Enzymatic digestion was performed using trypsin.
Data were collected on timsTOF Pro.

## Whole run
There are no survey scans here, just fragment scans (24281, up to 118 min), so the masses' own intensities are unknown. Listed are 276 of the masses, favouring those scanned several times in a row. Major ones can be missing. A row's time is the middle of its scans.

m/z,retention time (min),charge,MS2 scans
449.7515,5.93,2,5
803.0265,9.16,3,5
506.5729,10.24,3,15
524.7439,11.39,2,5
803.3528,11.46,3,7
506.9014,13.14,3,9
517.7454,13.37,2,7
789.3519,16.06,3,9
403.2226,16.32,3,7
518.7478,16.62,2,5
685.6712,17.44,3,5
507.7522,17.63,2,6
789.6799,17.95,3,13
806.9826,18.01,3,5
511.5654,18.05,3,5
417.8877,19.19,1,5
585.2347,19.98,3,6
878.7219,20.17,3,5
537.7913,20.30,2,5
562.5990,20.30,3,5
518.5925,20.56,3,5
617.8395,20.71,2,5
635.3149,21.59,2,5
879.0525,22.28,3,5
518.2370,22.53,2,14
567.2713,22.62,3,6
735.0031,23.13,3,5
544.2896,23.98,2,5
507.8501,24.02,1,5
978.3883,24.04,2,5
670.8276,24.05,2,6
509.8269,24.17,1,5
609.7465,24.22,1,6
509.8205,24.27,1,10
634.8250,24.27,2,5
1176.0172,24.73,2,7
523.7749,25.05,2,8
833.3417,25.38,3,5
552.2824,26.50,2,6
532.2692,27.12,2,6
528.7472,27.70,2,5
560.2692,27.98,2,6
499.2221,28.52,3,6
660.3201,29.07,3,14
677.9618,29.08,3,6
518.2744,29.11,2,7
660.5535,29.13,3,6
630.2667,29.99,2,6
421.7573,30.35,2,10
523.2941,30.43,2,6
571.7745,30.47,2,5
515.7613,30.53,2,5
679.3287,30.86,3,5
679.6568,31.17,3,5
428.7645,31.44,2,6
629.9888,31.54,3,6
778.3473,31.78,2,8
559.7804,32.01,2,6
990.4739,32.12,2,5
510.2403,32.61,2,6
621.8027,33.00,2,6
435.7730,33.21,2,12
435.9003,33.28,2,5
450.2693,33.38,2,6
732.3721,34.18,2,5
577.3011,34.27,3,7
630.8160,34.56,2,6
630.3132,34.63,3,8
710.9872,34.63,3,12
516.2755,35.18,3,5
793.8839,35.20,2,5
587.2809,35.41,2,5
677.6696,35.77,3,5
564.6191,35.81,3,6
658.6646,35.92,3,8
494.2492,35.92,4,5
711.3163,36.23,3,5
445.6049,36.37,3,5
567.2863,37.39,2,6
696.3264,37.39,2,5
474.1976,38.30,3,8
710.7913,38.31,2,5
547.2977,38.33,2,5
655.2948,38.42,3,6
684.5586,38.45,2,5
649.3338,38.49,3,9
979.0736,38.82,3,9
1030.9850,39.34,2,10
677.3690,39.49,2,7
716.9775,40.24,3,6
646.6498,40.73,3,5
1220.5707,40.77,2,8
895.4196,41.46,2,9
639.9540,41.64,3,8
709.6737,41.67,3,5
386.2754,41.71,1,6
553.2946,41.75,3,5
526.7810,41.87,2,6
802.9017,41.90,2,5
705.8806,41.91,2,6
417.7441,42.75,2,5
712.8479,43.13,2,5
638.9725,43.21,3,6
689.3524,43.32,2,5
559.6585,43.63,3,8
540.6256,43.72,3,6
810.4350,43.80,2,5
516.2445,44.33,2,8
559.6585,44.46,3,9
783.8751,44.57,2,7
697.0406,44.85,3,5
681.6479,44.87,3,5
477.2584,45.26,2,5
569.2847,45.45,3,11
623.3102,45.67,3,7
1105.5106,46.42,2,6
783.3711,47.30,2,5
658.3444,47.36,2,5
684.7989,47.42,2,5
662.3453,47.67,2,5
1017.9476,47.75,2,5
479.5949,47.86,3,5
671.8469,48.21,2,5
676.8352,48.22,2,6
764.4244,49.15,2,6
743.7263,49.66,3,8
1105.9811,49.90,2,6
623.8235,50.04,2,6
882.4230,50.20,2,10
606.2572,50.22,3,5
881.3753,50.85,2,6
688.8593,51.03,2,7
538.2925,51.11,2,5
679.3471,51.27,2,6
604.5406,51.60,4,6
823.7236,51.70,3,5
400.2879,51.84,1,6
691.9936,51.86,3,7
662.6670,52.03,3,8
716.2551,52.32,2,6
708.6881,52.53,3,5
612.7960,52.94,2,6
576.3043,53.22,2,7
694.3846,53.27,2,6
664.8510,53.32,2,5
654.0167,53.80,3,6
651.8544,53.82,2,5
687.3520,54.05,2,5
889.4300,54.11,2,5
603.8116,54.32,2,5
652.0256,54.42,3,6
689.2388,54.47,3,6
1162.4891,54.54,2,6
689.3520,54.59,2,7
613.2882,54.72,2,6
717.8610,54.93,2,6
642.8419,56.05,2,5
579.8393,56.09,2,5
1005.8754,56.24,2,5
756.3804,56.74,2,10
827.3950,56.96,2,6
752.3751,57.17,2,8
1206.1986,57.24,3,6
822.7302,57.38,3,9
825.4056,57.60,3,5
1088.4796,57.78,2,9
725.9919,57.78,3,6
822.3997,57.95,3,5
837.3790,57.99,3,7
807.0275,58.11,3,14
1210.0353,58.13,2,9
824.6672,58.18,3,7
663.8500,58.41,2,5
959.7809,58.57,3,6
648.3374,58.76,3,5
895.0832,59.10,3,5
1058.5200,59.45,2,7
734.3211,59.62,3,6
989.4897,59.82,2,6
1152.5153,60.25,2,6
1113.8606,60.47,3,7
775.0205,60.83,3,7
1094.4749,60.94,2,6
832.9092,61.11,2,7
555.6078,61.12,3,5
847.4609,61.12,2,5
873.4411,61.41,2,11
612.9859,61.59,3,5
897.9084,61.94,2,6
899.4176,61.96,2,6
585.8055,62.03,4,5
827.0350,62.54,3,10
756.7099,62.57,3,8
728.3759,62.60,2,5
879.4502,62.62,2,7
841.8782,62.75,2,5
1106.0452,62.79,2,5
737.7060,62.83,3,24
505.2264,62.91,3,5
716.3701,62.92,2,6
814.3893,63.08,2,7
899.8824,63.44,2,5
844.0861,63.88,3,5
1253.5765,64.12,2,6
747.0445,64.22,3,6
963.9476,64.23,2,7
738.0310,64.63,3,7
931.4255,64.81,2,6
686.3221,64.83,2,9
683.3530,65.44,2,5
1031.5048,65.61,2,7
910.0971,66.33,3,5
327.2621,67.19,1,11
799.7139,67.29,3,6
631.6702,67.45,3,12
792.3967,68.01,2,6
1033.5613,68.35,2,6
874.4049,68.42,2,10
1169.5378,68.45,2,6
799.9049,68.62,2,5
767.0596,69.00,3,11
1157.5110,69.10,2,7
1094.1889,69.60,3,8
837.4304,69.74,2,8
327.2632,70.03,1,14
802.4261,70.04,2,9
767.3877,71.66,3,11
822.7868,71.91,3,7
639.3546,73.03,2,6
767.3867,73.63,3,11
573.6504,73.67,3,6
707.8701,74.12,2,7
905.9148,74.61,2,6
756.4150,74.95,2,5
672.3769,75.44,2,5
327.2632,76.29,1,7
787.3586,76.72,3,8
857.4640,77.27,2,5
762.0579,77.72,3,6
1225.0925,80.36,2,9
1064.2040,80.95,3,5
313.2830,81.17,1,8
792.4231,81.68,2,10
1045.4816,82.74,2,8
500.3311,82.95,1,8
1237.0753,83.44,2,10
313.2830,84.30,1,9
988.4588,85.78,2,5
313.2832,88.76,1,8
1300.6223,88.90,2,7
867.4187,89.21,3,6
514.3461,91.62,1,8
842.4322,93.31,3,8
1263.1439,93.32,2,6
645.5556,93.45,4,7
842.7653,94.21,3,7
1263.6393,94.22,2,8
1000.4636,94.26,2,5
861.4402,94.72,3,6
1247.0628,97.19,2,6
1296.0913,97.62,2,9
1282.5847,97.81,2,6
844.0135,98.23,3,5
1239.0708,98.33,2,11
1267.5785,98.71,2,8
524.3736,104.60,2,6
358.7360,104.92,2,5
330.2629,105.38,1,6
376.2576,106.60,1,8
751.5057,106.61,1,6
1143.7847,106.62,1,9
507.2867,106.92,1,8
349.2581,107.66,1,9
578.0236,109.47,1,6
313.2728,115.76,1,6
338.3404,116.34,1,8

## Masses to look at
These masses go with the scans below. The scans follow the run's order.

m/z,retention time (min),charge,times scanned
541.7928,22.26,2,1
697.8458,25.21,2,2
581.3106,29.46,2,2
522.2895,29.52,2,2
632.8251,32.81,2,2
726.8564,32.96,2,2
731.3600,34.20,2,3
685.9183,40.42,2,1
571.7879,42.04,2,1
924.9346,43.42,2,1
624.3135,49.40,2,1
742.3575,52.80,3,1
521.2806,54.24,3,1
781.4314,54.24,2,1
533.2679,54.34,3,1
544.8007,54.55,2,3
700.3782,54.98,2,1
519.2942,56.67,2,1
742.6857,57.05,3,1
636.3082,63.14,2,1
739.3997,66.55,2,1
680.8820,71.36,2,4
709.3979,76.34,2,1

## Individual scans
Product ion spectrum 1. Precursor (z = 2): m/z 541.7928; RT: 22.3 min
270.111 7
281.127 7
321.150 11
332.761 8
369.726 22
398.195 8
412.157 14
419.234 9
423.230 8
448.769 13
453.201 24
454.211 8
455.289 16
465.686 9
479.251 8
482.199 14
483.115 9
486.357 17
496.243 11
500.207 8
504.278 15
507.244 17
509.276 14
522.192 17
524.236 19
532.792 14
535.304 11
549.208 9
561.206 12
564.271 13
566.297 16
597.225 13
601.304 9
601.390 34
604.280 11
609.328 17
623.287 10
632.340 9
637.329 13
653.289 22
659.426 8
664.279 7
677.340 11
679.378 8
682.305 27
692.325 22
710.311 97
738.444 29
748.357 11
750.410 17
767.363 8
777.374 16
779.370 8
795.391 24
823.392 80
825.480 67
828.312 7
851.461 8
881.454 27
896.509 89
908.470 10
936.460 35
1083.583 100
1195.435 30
Possible peptides:
1. GEASHDLLLK [0.99]
Peak identities:
y4	486.357
y5	601.390
y6	738.444
y6++	369.726
y7	825.480
y8	896.509
y8++	448.769
b5	482.199
b6	597.225
b7	710.311
b8	823.392
b9	936.460
y9-H2O++	504.278
p-H2O++	532.792

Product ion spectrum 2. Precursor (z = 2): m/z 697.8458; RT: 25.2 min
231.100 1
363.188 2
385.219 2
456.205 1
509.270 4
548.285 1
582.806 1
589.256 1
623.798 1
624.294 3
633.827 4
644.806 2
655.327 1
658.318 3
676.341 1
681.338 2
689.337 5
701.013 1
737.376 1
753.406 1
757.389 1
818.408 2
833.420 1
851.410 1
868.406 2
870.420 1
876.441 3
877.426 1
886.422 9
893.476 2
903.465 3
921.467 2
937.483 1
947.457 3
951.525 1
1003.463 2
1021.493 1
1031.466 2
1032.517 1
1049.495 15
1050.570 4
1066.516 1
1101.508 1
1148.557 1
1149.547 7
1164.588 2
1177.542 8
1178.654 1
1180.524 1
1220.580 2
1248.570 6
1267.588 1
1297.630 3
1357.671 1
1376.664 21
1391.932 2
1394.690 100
Possible peptides:
1. ETDGVRIDYQAK [0.99]
Peak identities:
y4	509.270
y5	624.294
y6	737.376
y7	893.476
y10	1164.588
y10++	582.806
b2	231.100
b6	658.318
b8	886.422
b9	1049.495
b10	1177.542
b11	1248.570
y7-NH3	876.441
b8-H2O	868.406
b9-H2O	1031.466
a9	1021.493
a10	1149.547
a11	1220.580
p-NH3++	689.337
p	1394.690
internal RID	385.219

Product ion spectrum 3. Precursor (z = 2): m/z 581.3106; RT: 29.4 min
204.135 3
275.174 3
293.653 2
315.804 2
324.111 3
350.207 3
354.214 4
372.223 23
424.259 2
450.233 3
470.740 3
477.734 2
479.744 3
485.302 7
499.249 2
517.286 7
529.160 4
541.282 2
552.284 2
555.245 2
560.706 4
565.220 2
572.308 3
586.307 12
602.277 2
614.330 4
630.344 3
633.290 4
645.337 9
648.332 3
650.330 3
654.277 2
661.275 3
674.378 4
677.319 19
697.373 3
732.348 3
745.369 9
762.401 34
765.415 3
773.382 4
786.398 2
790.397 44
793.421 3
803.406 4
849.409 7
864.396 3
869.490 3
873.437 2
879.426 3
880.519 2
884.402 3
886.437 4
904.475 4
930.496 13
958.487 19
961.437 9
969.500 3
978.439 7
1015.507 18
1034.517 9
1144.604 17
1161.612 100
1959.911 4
Possible peptides:
1. RNFVC[Carbamidomethyl]LPAGK [0.99]
Peak identities:
y2	204.135
y3	275.174
y4	372.223
y5	485.302
y6	645.337
b4	517.286
b5	677.319
b6	790.397
b8	958.487
b8++	479.744
b9	1015.507
y4-H2O	354.214
b6-NH3	773.382
b8-H2O++	470.740
b9-H2O++	499.249
a6	762.401
a8	930.496
p-H2O++	572.308
p	1161.612

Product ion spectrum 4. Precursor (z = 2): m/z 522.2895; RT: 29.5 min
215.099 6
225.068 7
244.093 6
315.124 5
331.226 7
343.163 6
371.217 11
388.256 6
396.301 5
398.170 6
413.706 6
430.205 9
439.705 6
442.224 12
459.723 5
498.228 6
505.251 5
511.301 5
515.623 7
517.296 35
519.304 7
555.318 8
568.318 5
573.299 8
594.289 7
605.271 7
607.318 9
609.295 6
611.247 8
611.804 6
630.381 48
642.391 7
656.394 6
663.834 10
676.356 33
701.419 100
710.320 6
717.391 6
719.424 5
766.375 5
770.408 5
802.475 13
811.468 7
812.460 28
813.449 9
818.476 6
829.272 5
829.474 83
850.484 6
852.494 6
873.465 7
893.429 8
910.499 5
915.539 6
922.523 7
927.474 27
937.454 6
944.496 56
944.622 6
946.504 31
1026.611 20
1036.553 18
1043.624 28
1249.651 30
Possible peptides:
1. VDQALEQLK [0.99]
Peak identities:
y3	388.256
y4	517.296
y5	630.381
y6	701.419
y7	829.474
y8	944.496
b2	215.099
b3	343.163
y7-H2O	811.468
y7-NH3	812.460
y8-NH3	927.474
b7-H2O	766.375
internal DQ	244.093

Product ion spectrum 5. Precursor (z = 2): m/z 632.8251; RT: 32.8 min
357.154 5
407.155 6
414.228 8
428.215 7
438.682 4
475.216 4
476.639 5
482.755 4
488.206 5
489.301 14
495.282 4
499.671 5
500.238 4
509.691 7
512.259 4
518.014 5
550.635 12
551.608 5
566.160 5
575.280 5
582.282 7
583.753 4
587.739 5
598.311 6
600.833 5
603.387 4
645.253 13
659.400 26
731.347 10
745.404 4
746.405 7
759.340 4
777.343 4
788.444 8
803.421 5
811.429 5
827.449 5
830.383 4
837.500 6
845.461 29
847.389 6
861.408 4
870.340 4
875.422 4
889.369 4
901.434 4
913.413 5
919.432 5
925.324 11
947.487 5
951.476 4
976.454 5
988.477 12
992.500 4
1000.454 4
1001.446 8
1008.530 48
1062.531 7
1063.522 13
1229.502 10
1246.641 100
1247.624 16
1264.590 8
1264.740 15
Possible peptides:
1. QQYGEGLATAVK [0.99]
Peak identities:
y5	489.301
y7	659.400
y8	788.444
y9	845.461
y10	1008.530
b8	847.389
y9-H2O	827.449
y9-H2O++	414.228
b6-H2O	645.253
b10-H2O	1001.446
internal YGEG	407.155

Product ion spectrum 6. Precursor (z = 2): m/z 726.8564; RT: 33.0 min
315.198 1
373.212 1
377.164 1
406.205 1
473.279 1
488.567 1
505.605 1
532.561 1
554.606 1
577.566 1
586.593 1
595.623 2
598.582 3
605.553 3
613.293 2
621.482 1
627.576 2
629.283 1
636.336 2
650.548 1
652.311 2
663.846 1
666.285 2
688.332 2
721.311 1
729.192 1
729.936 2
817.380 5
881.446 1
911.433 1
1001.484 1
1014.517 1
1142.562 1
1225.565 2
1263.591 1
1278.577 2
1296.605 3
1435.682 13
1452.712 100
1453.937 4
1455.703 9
Possible peptides:
1. RAPEAYEYLANR [0.90]
Peak identities:
y4	473.279
y5	636.336
y10	1225.565
y10++	613.293
y11	1296.605
b6	688.332
b7	817.380
b11	1278.577
y7-NH3	911.433
p	1452.712

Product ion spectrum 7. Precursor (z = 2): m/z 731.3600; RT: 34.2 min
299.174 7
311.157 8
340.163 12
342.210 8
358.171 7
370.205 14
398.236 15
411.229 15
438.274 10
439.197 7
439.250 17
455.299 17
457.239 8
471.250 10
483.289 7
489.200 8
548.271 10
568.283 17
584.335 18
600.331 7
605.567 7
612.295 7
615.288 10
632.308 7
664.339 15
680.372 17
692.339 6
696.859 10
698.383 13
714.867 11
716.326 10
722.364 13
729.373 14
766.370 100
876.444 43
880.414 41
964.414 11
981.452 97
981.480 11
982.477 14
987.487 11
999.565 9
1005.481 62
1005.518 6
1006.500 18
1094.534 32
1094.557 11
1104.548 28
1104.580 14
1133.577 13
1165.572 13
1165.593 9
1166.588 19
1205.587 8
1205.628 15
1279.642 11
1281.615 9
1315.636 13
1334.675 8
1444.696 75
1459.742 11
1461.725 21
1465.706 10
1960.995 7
Possible peptides:
1. AGQTVEFETTPGPK [0.99]
Peak identities:
y4	398.236
y6	600.331
y7	729.373
y8	876.444
y9	1005.481
y10	1104.548
y11	1205.587
b4	358.171
b5	457.239
y9-H2O	987.487
y12-H2O	1315.636
b4-H2O	340.163
b7-NH3	716.326
p-H2O++	722.364

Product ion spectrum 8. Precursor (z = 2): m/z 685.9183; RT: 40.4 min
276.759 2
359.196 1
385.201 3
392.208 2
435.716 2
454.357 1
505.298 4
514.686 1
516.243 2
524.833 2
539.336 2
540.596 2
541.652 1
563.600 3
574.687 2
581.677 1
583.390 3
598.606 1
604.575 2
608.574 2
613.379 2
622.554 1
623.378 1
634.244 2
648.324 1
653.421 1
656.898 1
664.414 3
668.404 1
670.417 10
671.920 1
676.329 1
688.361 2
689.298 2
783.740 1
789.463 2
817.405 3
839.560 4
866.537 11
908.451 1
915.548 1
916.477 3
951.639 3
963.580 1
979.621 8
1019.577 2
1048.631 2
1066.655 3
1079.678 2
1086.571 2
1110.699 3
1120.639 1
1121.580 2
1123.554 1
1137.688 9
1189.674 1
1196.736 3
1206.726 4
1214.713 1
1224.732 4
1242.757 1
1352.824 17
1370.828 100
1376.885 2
Possible peptides:
1. RVILTSPVLSASK [0.99]
Peak identities:
y4	392.208
y5	505.298
y12	1214.713
b5	583.390
b6	670.417
b8	866.537
b9	979.621
b10	1066.655
b11	1137.688
b12	1224.732
y12-H2O	1196.736
b10-H2O	1048.631
b10-H2O++	524.833
b12-H2O	1206.726
p	1370.828

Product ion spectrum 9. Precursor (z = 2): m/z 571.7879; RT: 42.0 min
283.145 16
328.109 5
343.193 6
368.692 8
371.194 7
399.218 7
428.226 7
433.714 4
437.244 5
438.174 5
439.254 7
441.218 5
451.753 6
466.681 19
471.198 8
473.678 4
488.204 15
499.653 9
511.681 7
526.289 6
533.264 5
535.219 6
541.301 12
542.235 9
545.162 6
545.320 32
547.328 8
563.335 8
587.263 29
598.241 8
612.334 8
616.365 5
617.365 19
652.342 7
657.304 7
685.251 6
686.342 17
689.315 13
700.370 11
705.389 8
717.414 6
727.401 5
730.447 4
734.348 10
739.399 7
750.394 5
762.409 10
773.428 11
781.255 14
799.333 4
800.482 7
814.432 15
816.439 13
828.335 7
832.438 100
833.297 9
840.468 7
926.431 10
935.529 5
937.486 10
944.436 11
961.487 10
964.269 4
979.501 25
Possible peptides:
1. YFDTAAEVVK [0.99]
Peak identities:
y5	545.320
y6	616.365
y7	717.414
y8	832.438
y9	979.501
b5	598.241
y7-NH3	700.370
y8-H2O	814.432
y9-H2O	961.487
a2	283.145
internal AEVV	399.218

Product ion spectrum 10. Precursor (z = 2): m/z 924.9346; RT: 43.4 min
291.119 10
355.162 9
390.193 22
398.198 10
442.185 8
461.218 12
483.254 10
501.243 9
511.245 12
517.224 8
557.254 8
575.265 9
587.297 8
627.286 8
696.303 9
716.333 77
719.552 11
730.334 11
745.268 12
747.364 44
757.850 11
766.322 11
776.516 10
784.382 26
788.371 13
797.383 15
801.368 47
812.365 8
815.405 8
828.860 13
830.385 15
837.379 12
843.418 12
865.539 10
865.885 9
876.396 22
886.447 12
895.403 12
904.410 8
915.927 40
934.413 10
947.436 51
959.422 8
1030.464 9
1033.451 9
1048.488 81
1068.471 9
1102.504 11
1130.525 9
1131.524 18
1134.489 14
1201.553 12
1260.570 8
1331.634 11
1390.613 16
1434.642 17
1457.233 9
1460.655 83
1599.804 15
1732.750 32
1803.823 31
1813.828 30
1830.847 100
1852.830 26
Possible peptides:
1. KDGEAFVEATPENAVNGT [0.85]
Peak identities:
y4	390.193
y6	575.265
y8	801.368
y11	1102.504
y12	1201.553
b7	747.364
b8	876.396
b9	947.436
b10	1048.488
b14++	730.334
y6-H2O	557.254
y13-NH3	1331.634
b10-H2O	1030.464
p-H2O++	915.927
internal PENAV	511.245

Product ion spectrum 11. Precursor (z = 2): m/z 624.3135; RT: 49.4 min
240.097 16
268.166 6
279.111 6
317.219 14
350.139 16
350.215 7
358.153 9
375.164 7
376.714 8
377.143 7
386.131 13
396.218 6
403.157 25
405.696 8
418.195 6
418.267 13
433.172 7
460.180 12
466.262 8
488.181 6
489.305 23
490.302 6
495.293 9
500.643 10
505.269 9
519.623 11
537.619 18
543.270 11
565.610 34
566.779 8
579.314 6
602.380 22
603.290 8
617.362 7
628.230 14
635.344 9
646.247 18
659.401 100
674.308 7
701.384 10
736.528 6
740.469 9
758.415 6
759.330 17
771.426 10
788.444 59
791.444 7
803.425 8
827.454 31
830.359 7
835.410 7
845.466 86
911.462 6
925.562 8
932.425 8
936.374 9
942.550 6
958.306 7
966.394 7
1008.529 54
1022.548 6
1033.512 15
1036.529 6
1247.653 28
Against scan 5, this peptide measures about 17.02 Da lighter. The peaks in common include that scan's y5, y7, y8, y9 and y10. Shifted by that mass: that scan's b8 to 830.359.
Possible peptides:
1. [Gln->pyro-Glu]-QQYGEGLATAVK [0.99]
Peak identities:
y3	317.219
y4	418.267
y5	489.305
y6	602.380
y7	659.401
y8	788.444
y9	845.466
y10	1008.529
b2	240.097
b3	403.157
b4	460.180
b6	646.247
b7	759.330
b8	830.359
y8-NH3	771.426
y9-H2O	827.454
b3-NH3	386.131
b6-H2O	628.230
a3	375.164

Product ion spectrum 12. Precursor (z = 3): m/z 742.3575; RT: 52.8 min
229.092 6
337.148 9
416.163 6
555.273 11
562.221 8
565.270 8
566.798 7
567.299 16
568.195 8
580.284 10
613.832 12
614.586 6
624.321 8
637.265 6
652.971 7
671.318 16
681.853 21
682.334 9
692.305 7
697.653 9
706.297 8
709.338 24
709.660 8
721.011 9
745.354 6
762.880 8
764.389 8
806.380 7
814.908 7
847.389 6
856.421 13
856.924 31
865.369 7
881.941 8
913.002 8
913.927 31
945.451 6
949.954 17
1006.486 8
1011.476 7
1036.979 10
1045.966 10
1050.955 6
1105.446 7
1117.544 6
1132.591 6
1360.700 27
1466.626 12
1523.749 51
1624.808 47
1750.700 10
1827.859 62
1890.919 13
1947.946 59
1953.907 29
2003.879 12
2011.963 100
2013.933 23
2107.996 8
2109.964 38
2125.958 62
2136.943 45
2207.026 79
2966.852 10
Possible peptides:
1. VNGGADSTYIDGIDVVM[Oxidation]GGGRR [0.90]
Peak identities:
y11	1132.591
y11++	566.798
y12++	624.321
y13	1360.700
y14	1523.749
y15	1624.808
y16++	856.421
y17++	913.927
y20	2011.963
y20++	1006.486
y20+++	671.318
y21	2125.958
y21+++	709.338
b9	865.369
y9-NH3	945.451
y17-CH4SO++	881.941
y19-CH4SO	1890.919
y20-CH4SO	1947.946
y21-H2O	2107.996
internal NGG	229.092

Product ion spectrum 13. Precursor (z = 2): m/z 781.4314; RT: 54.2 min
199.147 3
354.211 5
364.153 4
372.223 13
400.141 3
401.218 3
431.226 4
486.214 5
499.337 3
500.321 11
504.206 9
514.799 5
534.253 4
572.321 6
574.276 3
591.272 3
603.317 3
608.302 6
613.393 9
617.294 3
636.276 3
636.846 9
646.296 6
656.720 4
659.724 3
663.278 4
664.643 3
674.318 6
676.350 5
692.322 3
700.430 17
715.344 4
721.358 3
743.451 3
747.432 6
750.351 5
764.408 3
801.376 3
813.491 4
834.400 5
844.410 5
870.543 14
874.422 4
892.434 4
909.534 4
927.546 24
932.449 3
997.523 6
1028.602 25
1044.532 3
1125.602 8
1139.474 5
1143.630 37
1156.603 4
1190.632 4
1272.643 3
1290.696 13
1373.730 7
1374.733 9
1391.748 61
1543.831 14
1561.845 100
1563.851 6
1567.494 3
Possible peptides:
1. GITFDTGGISLKPGAK [0.99]
Peak identities:
y4	372.223
y5	500.321
y6	613.393
y7	700.430
y9	870.543
y10	927.546
y11	1028.602
y11++	514.799
y12	1143.630
y12++	572.321
y13	1290.696
y14	1391.748
b5	534.253
b7	692.322
b12	1190.632
y4-H2O	354.211
y10-H2O	909.534
y12-H2O	1125.602
y13-H2O++	636.846
y14-H2O	1373.730
y14-NH3	1374.733
b4-H2O	401.218
b6-H2O	617.294
b7-H2O	674.318
b9-H2O	844.410
b11-H2O	1044.532
p	1561.845

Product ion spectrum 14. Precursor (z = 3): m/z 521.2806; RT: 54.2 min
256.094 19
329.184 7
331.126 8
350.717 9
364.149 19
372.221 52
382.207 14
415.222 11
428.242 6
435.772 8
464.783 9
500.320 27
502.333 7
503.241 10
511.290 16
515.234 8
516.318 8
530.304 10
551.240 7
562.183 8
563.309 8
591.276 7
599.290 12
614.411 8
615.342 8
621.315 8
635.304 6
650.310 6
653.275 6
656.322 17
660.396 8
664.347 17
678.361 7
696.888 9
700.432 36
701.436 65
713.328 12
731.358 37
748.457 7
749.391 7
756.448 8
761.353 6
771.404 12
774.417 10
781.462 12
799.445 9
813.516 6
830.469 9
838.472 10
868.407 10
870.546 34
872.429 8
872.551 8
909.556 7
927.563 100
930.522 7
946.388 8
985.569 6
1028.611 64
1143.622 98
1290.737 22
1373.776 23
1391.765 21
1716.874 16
Same neutral mass as scan 13, in a different charge state and at about the same time. Recurring here: that scan's y4, y5, y7, y9, y10, y11, y12 and y14.
Possible peptides:
1. GITFDTGGISLKPGAK [0.90]
Peak identities:
y4	372.221
y5	500.320
y7	700.432
y7++	350.717
y8	813.516
y9	870.546
y9++	435.772
y10	927.563
y11	1028.611
y12	1143.622
y14	1391.765
b6	635.304
y10-H2O	909.556
y12-H2O++	563.309
b14-NH3++	664.347
internal TGGI	329.184
internal DTGG	331.126
internal TFD	364.149

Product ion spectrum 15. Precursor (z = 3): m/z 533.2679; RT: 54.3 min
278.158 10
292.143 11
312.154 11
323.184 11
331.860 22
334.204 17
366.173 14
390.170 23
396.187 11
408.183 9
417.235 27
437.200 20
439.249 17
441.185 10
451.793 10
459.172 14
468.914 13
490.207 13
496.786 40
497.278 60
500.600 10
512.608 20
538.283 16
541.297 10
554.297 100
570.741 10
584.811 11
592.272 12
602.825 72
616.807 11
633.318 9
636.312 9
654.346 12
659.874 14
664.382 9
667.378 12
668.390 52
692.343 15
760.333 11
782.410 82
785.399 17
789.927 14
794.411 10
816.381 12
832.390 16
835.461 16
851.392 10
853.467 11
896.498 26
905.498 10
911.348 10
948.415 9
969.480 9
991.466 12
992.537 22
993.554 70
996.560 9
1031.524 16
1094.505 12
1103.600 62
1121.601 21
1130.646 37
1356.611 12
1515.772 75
Possible peptides:
1. ESLM[Oxidation]EPIDIHELR [0.90]
Peak identities:
y4	554.297
y5	667.378
y5++	334.204
y6	782.410
y8	992.537
y8++	496.786
y9	1121.601
b7	816.381
y7-H2O++	439.249
y9-H2O	1103.600
b3-H2O	312.154
internal DIH	366.173
internal LM[Oxidation]E	390.170

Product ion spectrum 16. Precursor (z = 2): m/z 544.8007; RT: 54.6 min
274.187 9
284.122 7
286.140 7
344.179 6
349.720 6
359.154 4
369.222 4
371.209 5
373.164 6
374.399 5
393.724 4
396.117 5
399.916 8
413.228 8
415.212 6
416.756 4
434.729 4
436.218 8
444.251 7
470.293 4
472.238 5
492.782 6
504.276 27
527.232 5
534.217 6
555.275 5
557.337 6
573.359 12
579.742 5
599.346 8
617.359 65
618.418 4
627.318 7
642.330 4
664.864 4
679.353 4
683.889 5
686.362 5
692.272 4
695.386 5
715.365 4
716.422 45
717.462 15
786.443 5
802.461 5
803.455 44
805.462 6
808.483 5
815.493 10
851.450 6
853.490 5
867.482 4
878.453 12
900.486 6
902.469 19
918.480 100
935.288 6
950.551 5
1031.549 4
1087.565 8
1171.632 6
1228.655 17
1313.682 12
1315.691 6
Possible peptides:
1. GIDSVLTEVR [0.99]
Peak identities:
y2	274.187
y4	504.276
y5	617.359
y6	716.422
y7	803.455
y8	918.480
b3	286.140
b5	472.238
b7	686.362
y5-H2O	599.346
y6-H2O++	349.720
y7-NH3	786.443
y7-NH3++	393.724
y8-H2O	900.486
internal LTE	344.179

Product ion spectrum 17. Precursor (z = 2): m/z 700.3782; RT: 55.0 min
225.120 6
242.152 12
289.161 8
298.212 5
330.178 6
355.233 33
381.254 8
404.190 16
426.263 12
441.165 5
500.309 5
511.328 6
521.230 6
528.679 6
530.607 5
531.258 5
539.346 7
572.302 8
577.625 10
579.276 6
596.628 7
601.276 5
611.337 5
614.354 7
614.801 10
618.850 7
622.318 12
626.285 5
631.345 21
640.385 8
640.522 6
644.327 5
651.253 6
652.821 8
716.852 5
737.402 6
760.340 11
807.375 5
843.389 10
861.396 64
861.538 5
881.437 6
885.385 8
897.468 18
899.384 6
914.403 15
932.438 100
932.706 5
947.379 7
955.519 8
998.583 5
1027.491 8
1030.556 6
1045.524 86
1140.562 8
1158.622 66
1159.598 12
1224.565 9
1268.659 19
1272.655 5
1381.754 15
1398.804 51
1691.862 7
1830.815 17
Possible peptides:
1. LQLLATENIDGGR [0.99]
Peak identities:
y3	289.161
y4	404.190
y8	861.396
y9	932.438
y10	1045.524
y11	1158.622
b2	242.152
b3	355.233
b5	539.346
y8-H2O	843.389
y12-H2O	1268.659
b2-NH3	225.120
internal LLA	298.212

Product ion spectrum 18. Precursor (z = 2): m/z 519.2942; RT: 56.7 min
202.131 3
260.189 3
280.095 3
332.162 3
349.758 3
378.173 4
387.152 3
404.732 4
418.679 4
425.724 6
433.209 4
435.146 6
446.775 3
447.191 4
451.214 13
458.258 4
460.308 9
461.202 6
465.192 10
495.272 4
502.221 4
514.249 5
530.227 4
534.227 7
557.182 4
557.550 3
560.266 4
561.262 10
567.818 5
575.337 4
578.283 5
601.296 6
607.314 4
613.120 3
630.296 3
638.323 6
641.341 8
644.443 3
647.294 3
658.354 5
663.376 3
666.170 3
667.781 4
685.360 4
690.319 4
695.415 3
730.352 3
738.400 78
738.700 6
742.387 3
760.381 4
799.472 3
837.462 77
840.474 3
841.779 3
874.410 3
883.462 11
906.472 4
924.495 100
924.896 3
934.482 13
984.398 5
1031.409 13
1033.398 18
Possible peptides:
1. ISVYDSILK [0.99]
Peak identities:
y4	460.308
y5	575.337
y6	738.400
y7	837.462
y8	924.495
b5	578.283
y8-H2O	906.472
b5-H2O	560.266
b6-H2O	647.294
b7-H2O	760.381
internal SVYD	465.192

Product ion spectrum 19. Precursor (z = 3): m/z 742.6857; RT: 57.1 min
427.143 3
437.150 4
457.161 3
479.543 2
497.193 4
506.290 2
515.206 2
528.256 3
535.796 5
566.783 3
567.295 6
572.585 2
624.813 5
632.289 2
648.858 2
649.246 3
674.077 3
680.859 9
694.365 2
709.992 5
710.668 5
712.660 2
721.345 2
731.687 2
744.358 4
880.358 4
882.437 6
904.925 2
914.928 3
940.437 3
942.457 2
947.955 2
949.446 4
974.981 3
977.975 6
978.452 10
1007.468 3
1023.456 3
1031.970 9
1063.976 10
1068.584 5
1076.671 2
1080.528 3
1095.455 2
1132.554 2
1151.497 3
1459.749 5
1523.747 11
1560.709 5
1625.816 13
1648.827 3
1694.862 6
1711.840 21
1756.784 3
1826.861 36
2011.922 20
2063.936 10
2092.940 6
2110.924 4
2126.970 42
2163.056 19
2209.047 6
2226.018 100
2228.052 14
Against scan 12, this peptide measures about 0.98 Da heavier. Recurring here: that scan's y14 and y20. Moved by the same mass: scan 12's y21 to 2126.970.
Possible peptides:
1. VN[Deamidated]GGADSTYIDGIDVVM[Oxidation]GGGRR [0.80]
Peak identities:
y13++	680.859
y14	1523.747
y16	1711.840
y17	1826.861
y18++	949.446
y19++	977.975
y20	2011.922
y21	2126.970
y21++	1063.976
b6	515.206
b12	1151.497
y6-NH3	632.289
y11-CH4SO	1068.584
y14-CH4SO	1459.749
y17-H2O++	904.925
y18-H2O++	940.437
b6-H2O	497.193
b16-NH3	1560.709

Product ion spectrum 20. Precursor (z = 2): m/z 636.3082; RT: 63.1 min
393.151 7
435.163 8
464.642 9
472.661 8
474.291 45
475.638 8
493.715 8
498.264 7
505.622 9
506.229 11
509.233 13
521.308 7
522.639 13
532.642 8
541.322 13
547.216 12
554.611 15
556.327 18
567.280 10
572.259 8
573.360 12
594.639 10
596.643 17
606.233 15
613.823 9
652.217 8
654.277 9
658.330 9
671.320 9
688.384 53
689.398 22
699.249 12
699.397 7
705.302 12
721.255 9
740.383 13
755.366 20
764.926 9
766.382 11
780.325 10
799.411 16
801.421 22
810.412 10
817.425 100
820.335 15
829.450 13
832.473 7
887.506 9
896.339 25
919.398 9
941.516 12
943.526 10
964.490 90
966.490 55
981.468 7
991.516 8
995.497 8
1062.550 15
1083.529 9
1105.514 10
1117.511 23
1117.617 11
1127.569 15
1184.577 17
Possible peptides:
1. SGYFEDVDVLK [0.99]
Peak identities:
y4	474.291
y5	573.360
y6	688.384
y7	817.425
y8	964.490
y9	1127.569
y10	1184.577
b6	699.249
y5-NH3	556.327
y7-H2O	799.411
b7-H2O	780.325

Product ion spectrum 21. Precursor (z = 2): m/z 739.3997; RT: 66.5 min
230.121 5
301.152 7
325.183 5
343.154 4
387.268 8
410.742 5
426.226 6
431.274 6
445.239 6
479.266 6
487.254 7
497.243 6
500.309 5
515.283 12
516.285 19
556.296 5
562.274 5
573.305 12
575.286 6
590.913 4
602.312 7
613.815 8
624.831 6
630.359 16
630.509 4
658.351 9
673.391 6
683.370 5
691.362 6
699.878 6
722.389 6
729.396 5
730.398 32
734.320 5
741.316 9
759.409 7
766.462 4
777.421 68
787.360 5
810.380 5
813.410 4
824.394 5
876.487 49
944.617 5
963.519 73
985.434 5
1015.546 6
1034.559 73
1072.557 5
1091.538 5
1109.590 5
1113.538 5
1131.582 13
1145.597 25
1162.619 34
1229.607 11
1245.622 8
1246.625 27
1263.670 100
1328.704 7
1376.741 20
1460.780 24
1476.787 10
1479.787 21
Possible peptides:
1. TLTQASVFNEIVR [0.99]
Peak identities:
y3	387.268
y5	630.359
y6	777.421
y7	876.487
y8	963.519
y9	1034.559
y10	1162.619
y11	1263.670
y12	1376.741
b5	515.283
b6	602.312
b10	1091.538
y6-H2O	759.409
y10-NH3	1145.597
y10-NH3++	573.305
y11-NH3	1246.625
b7-H2O	683.370
p-H2O++	730.398
internal TQA	301.152

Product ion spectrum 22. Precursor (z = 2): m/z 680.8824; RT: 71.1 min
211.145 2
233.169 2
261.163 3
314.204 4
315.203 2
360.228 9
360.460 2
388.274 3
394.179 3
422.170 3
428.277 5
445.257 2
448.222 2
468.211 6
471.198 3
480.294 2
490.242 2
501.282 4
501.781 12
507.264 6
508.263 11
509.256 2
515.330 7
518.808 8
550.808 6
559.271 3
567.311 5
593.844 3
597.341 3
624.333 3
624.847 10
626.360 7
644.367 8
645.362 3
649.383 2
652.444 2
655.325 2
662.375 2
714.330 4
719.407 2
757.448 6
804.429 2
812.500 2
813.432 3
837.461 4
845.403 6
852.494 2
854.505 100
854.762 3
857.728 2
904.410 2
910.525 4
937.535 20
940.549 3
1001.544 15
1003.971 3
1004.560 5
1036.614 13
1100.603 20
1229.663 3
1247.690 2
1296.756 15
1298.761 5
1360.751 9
Possible peptides:
1. IFVM[Oxidation]PLEQVIR [0.99]
Peak identities:
y4	515.330
y5	644.367
y6	757.448
y7	854.505
y8	1001.544
y8++	501.282
y9	1100.603
y9++	550.808
y10	1247.690
y10++	624.333
b2	261.163
b3	360.228
b4	507.264
y5-H2O	626.360
y9-CH4SO	1036.614
y9-CH4SO++	518.808
y10-H2O	1229.663
a2	233.169
internal PL	211.145
internal FVM[Oxidation]	394.179
internal PLEQV	567.311

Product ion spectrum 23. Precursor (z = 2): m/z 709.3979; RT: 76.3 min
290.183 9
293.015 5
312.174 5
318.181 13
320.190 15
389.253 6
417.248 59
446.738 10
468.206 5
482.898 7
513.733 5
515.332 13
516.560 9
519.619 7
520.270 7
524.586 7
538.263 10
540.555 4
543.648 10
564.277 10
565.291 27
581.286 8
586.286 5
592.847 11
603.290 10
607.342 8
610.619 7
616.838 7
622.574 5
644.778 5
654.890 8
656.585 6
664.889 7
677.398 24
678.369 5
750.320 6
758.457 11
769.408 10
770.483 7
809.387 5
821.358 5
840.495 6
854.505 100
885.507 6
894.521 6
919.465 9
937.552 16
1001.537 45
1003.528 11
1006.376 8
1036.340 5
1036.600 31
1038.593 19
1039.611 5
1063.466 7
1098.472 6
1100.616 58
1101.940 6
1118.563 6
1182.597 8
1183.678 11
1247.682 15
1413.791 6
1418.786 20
Relative to scan 22, this peptide measures about 57.03 Da heavier. Recurring here: that scan's y4, y7, y8, y9 and y10. Moved by the same mass: scan 22's b3 to 417.248.
Possible peptides:
1. [Carbamidomethyl]-IFVM[Oxidation]PLEQVIR [0.85]
Peak identities:
y4	515.332
y7	854.505
y8	1001.537
y9	1100.616
y10	1247.682
b2	318.181
b3	417.248
b4	564.277
y10-CH4SO	1183.678
a2	290.183
a3	389.253
p-CH4SO++	677.398

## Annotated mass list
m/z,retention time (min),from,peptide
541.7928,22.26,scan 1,GEASHDLLLK
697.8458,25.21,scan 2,ETDGVRIDYQAK
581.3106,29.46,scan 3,RNFVC[Carbamidomethyl]LPAGK
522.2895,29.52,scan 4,VDQALEQLK
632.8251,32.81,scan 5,QQYGEGLATAVK
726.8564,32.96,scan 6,RAPEAYEYLANR
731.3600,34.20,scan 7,AGQTVEFETTPGPK
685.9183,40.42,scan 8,RVILTSPVLSASK
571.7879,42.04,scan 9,YFDTAAEVVK
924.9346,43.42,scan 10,KDGEAFVEATPENAVNGT
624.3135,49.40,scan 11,[Gln->pyro-Glu]-QQYGEGLATAVK
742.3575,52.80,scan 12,VNGGADSTYIDGIDVVM[Oxidation]GGGRR
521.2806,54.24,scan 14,GITFDTGGISLKPGAK
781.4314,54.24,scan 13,GITFDTGGISLKPGAK
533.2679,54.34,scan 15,ESLM[Oxidation]EPIDIHELR
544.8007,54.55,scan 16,GIDSVLTEVR
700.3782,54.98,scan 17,LQLLATENIDGGR
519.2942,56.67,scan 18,ISVYDSILK
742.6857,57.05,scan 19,VN[Deamidated]GGADSTYIDGIDVVM[Oxidation]GGGRR (uncertain)
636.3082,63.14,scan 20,SGYFEDVDVLK
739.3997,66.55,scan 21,TLTQASVFNEIVR
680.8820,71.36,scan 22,IFVM[Oxidation]PLEQVIR
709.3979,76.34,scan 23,[Carbamidomethyl]-IFVM[Oxidation]PLEQVIR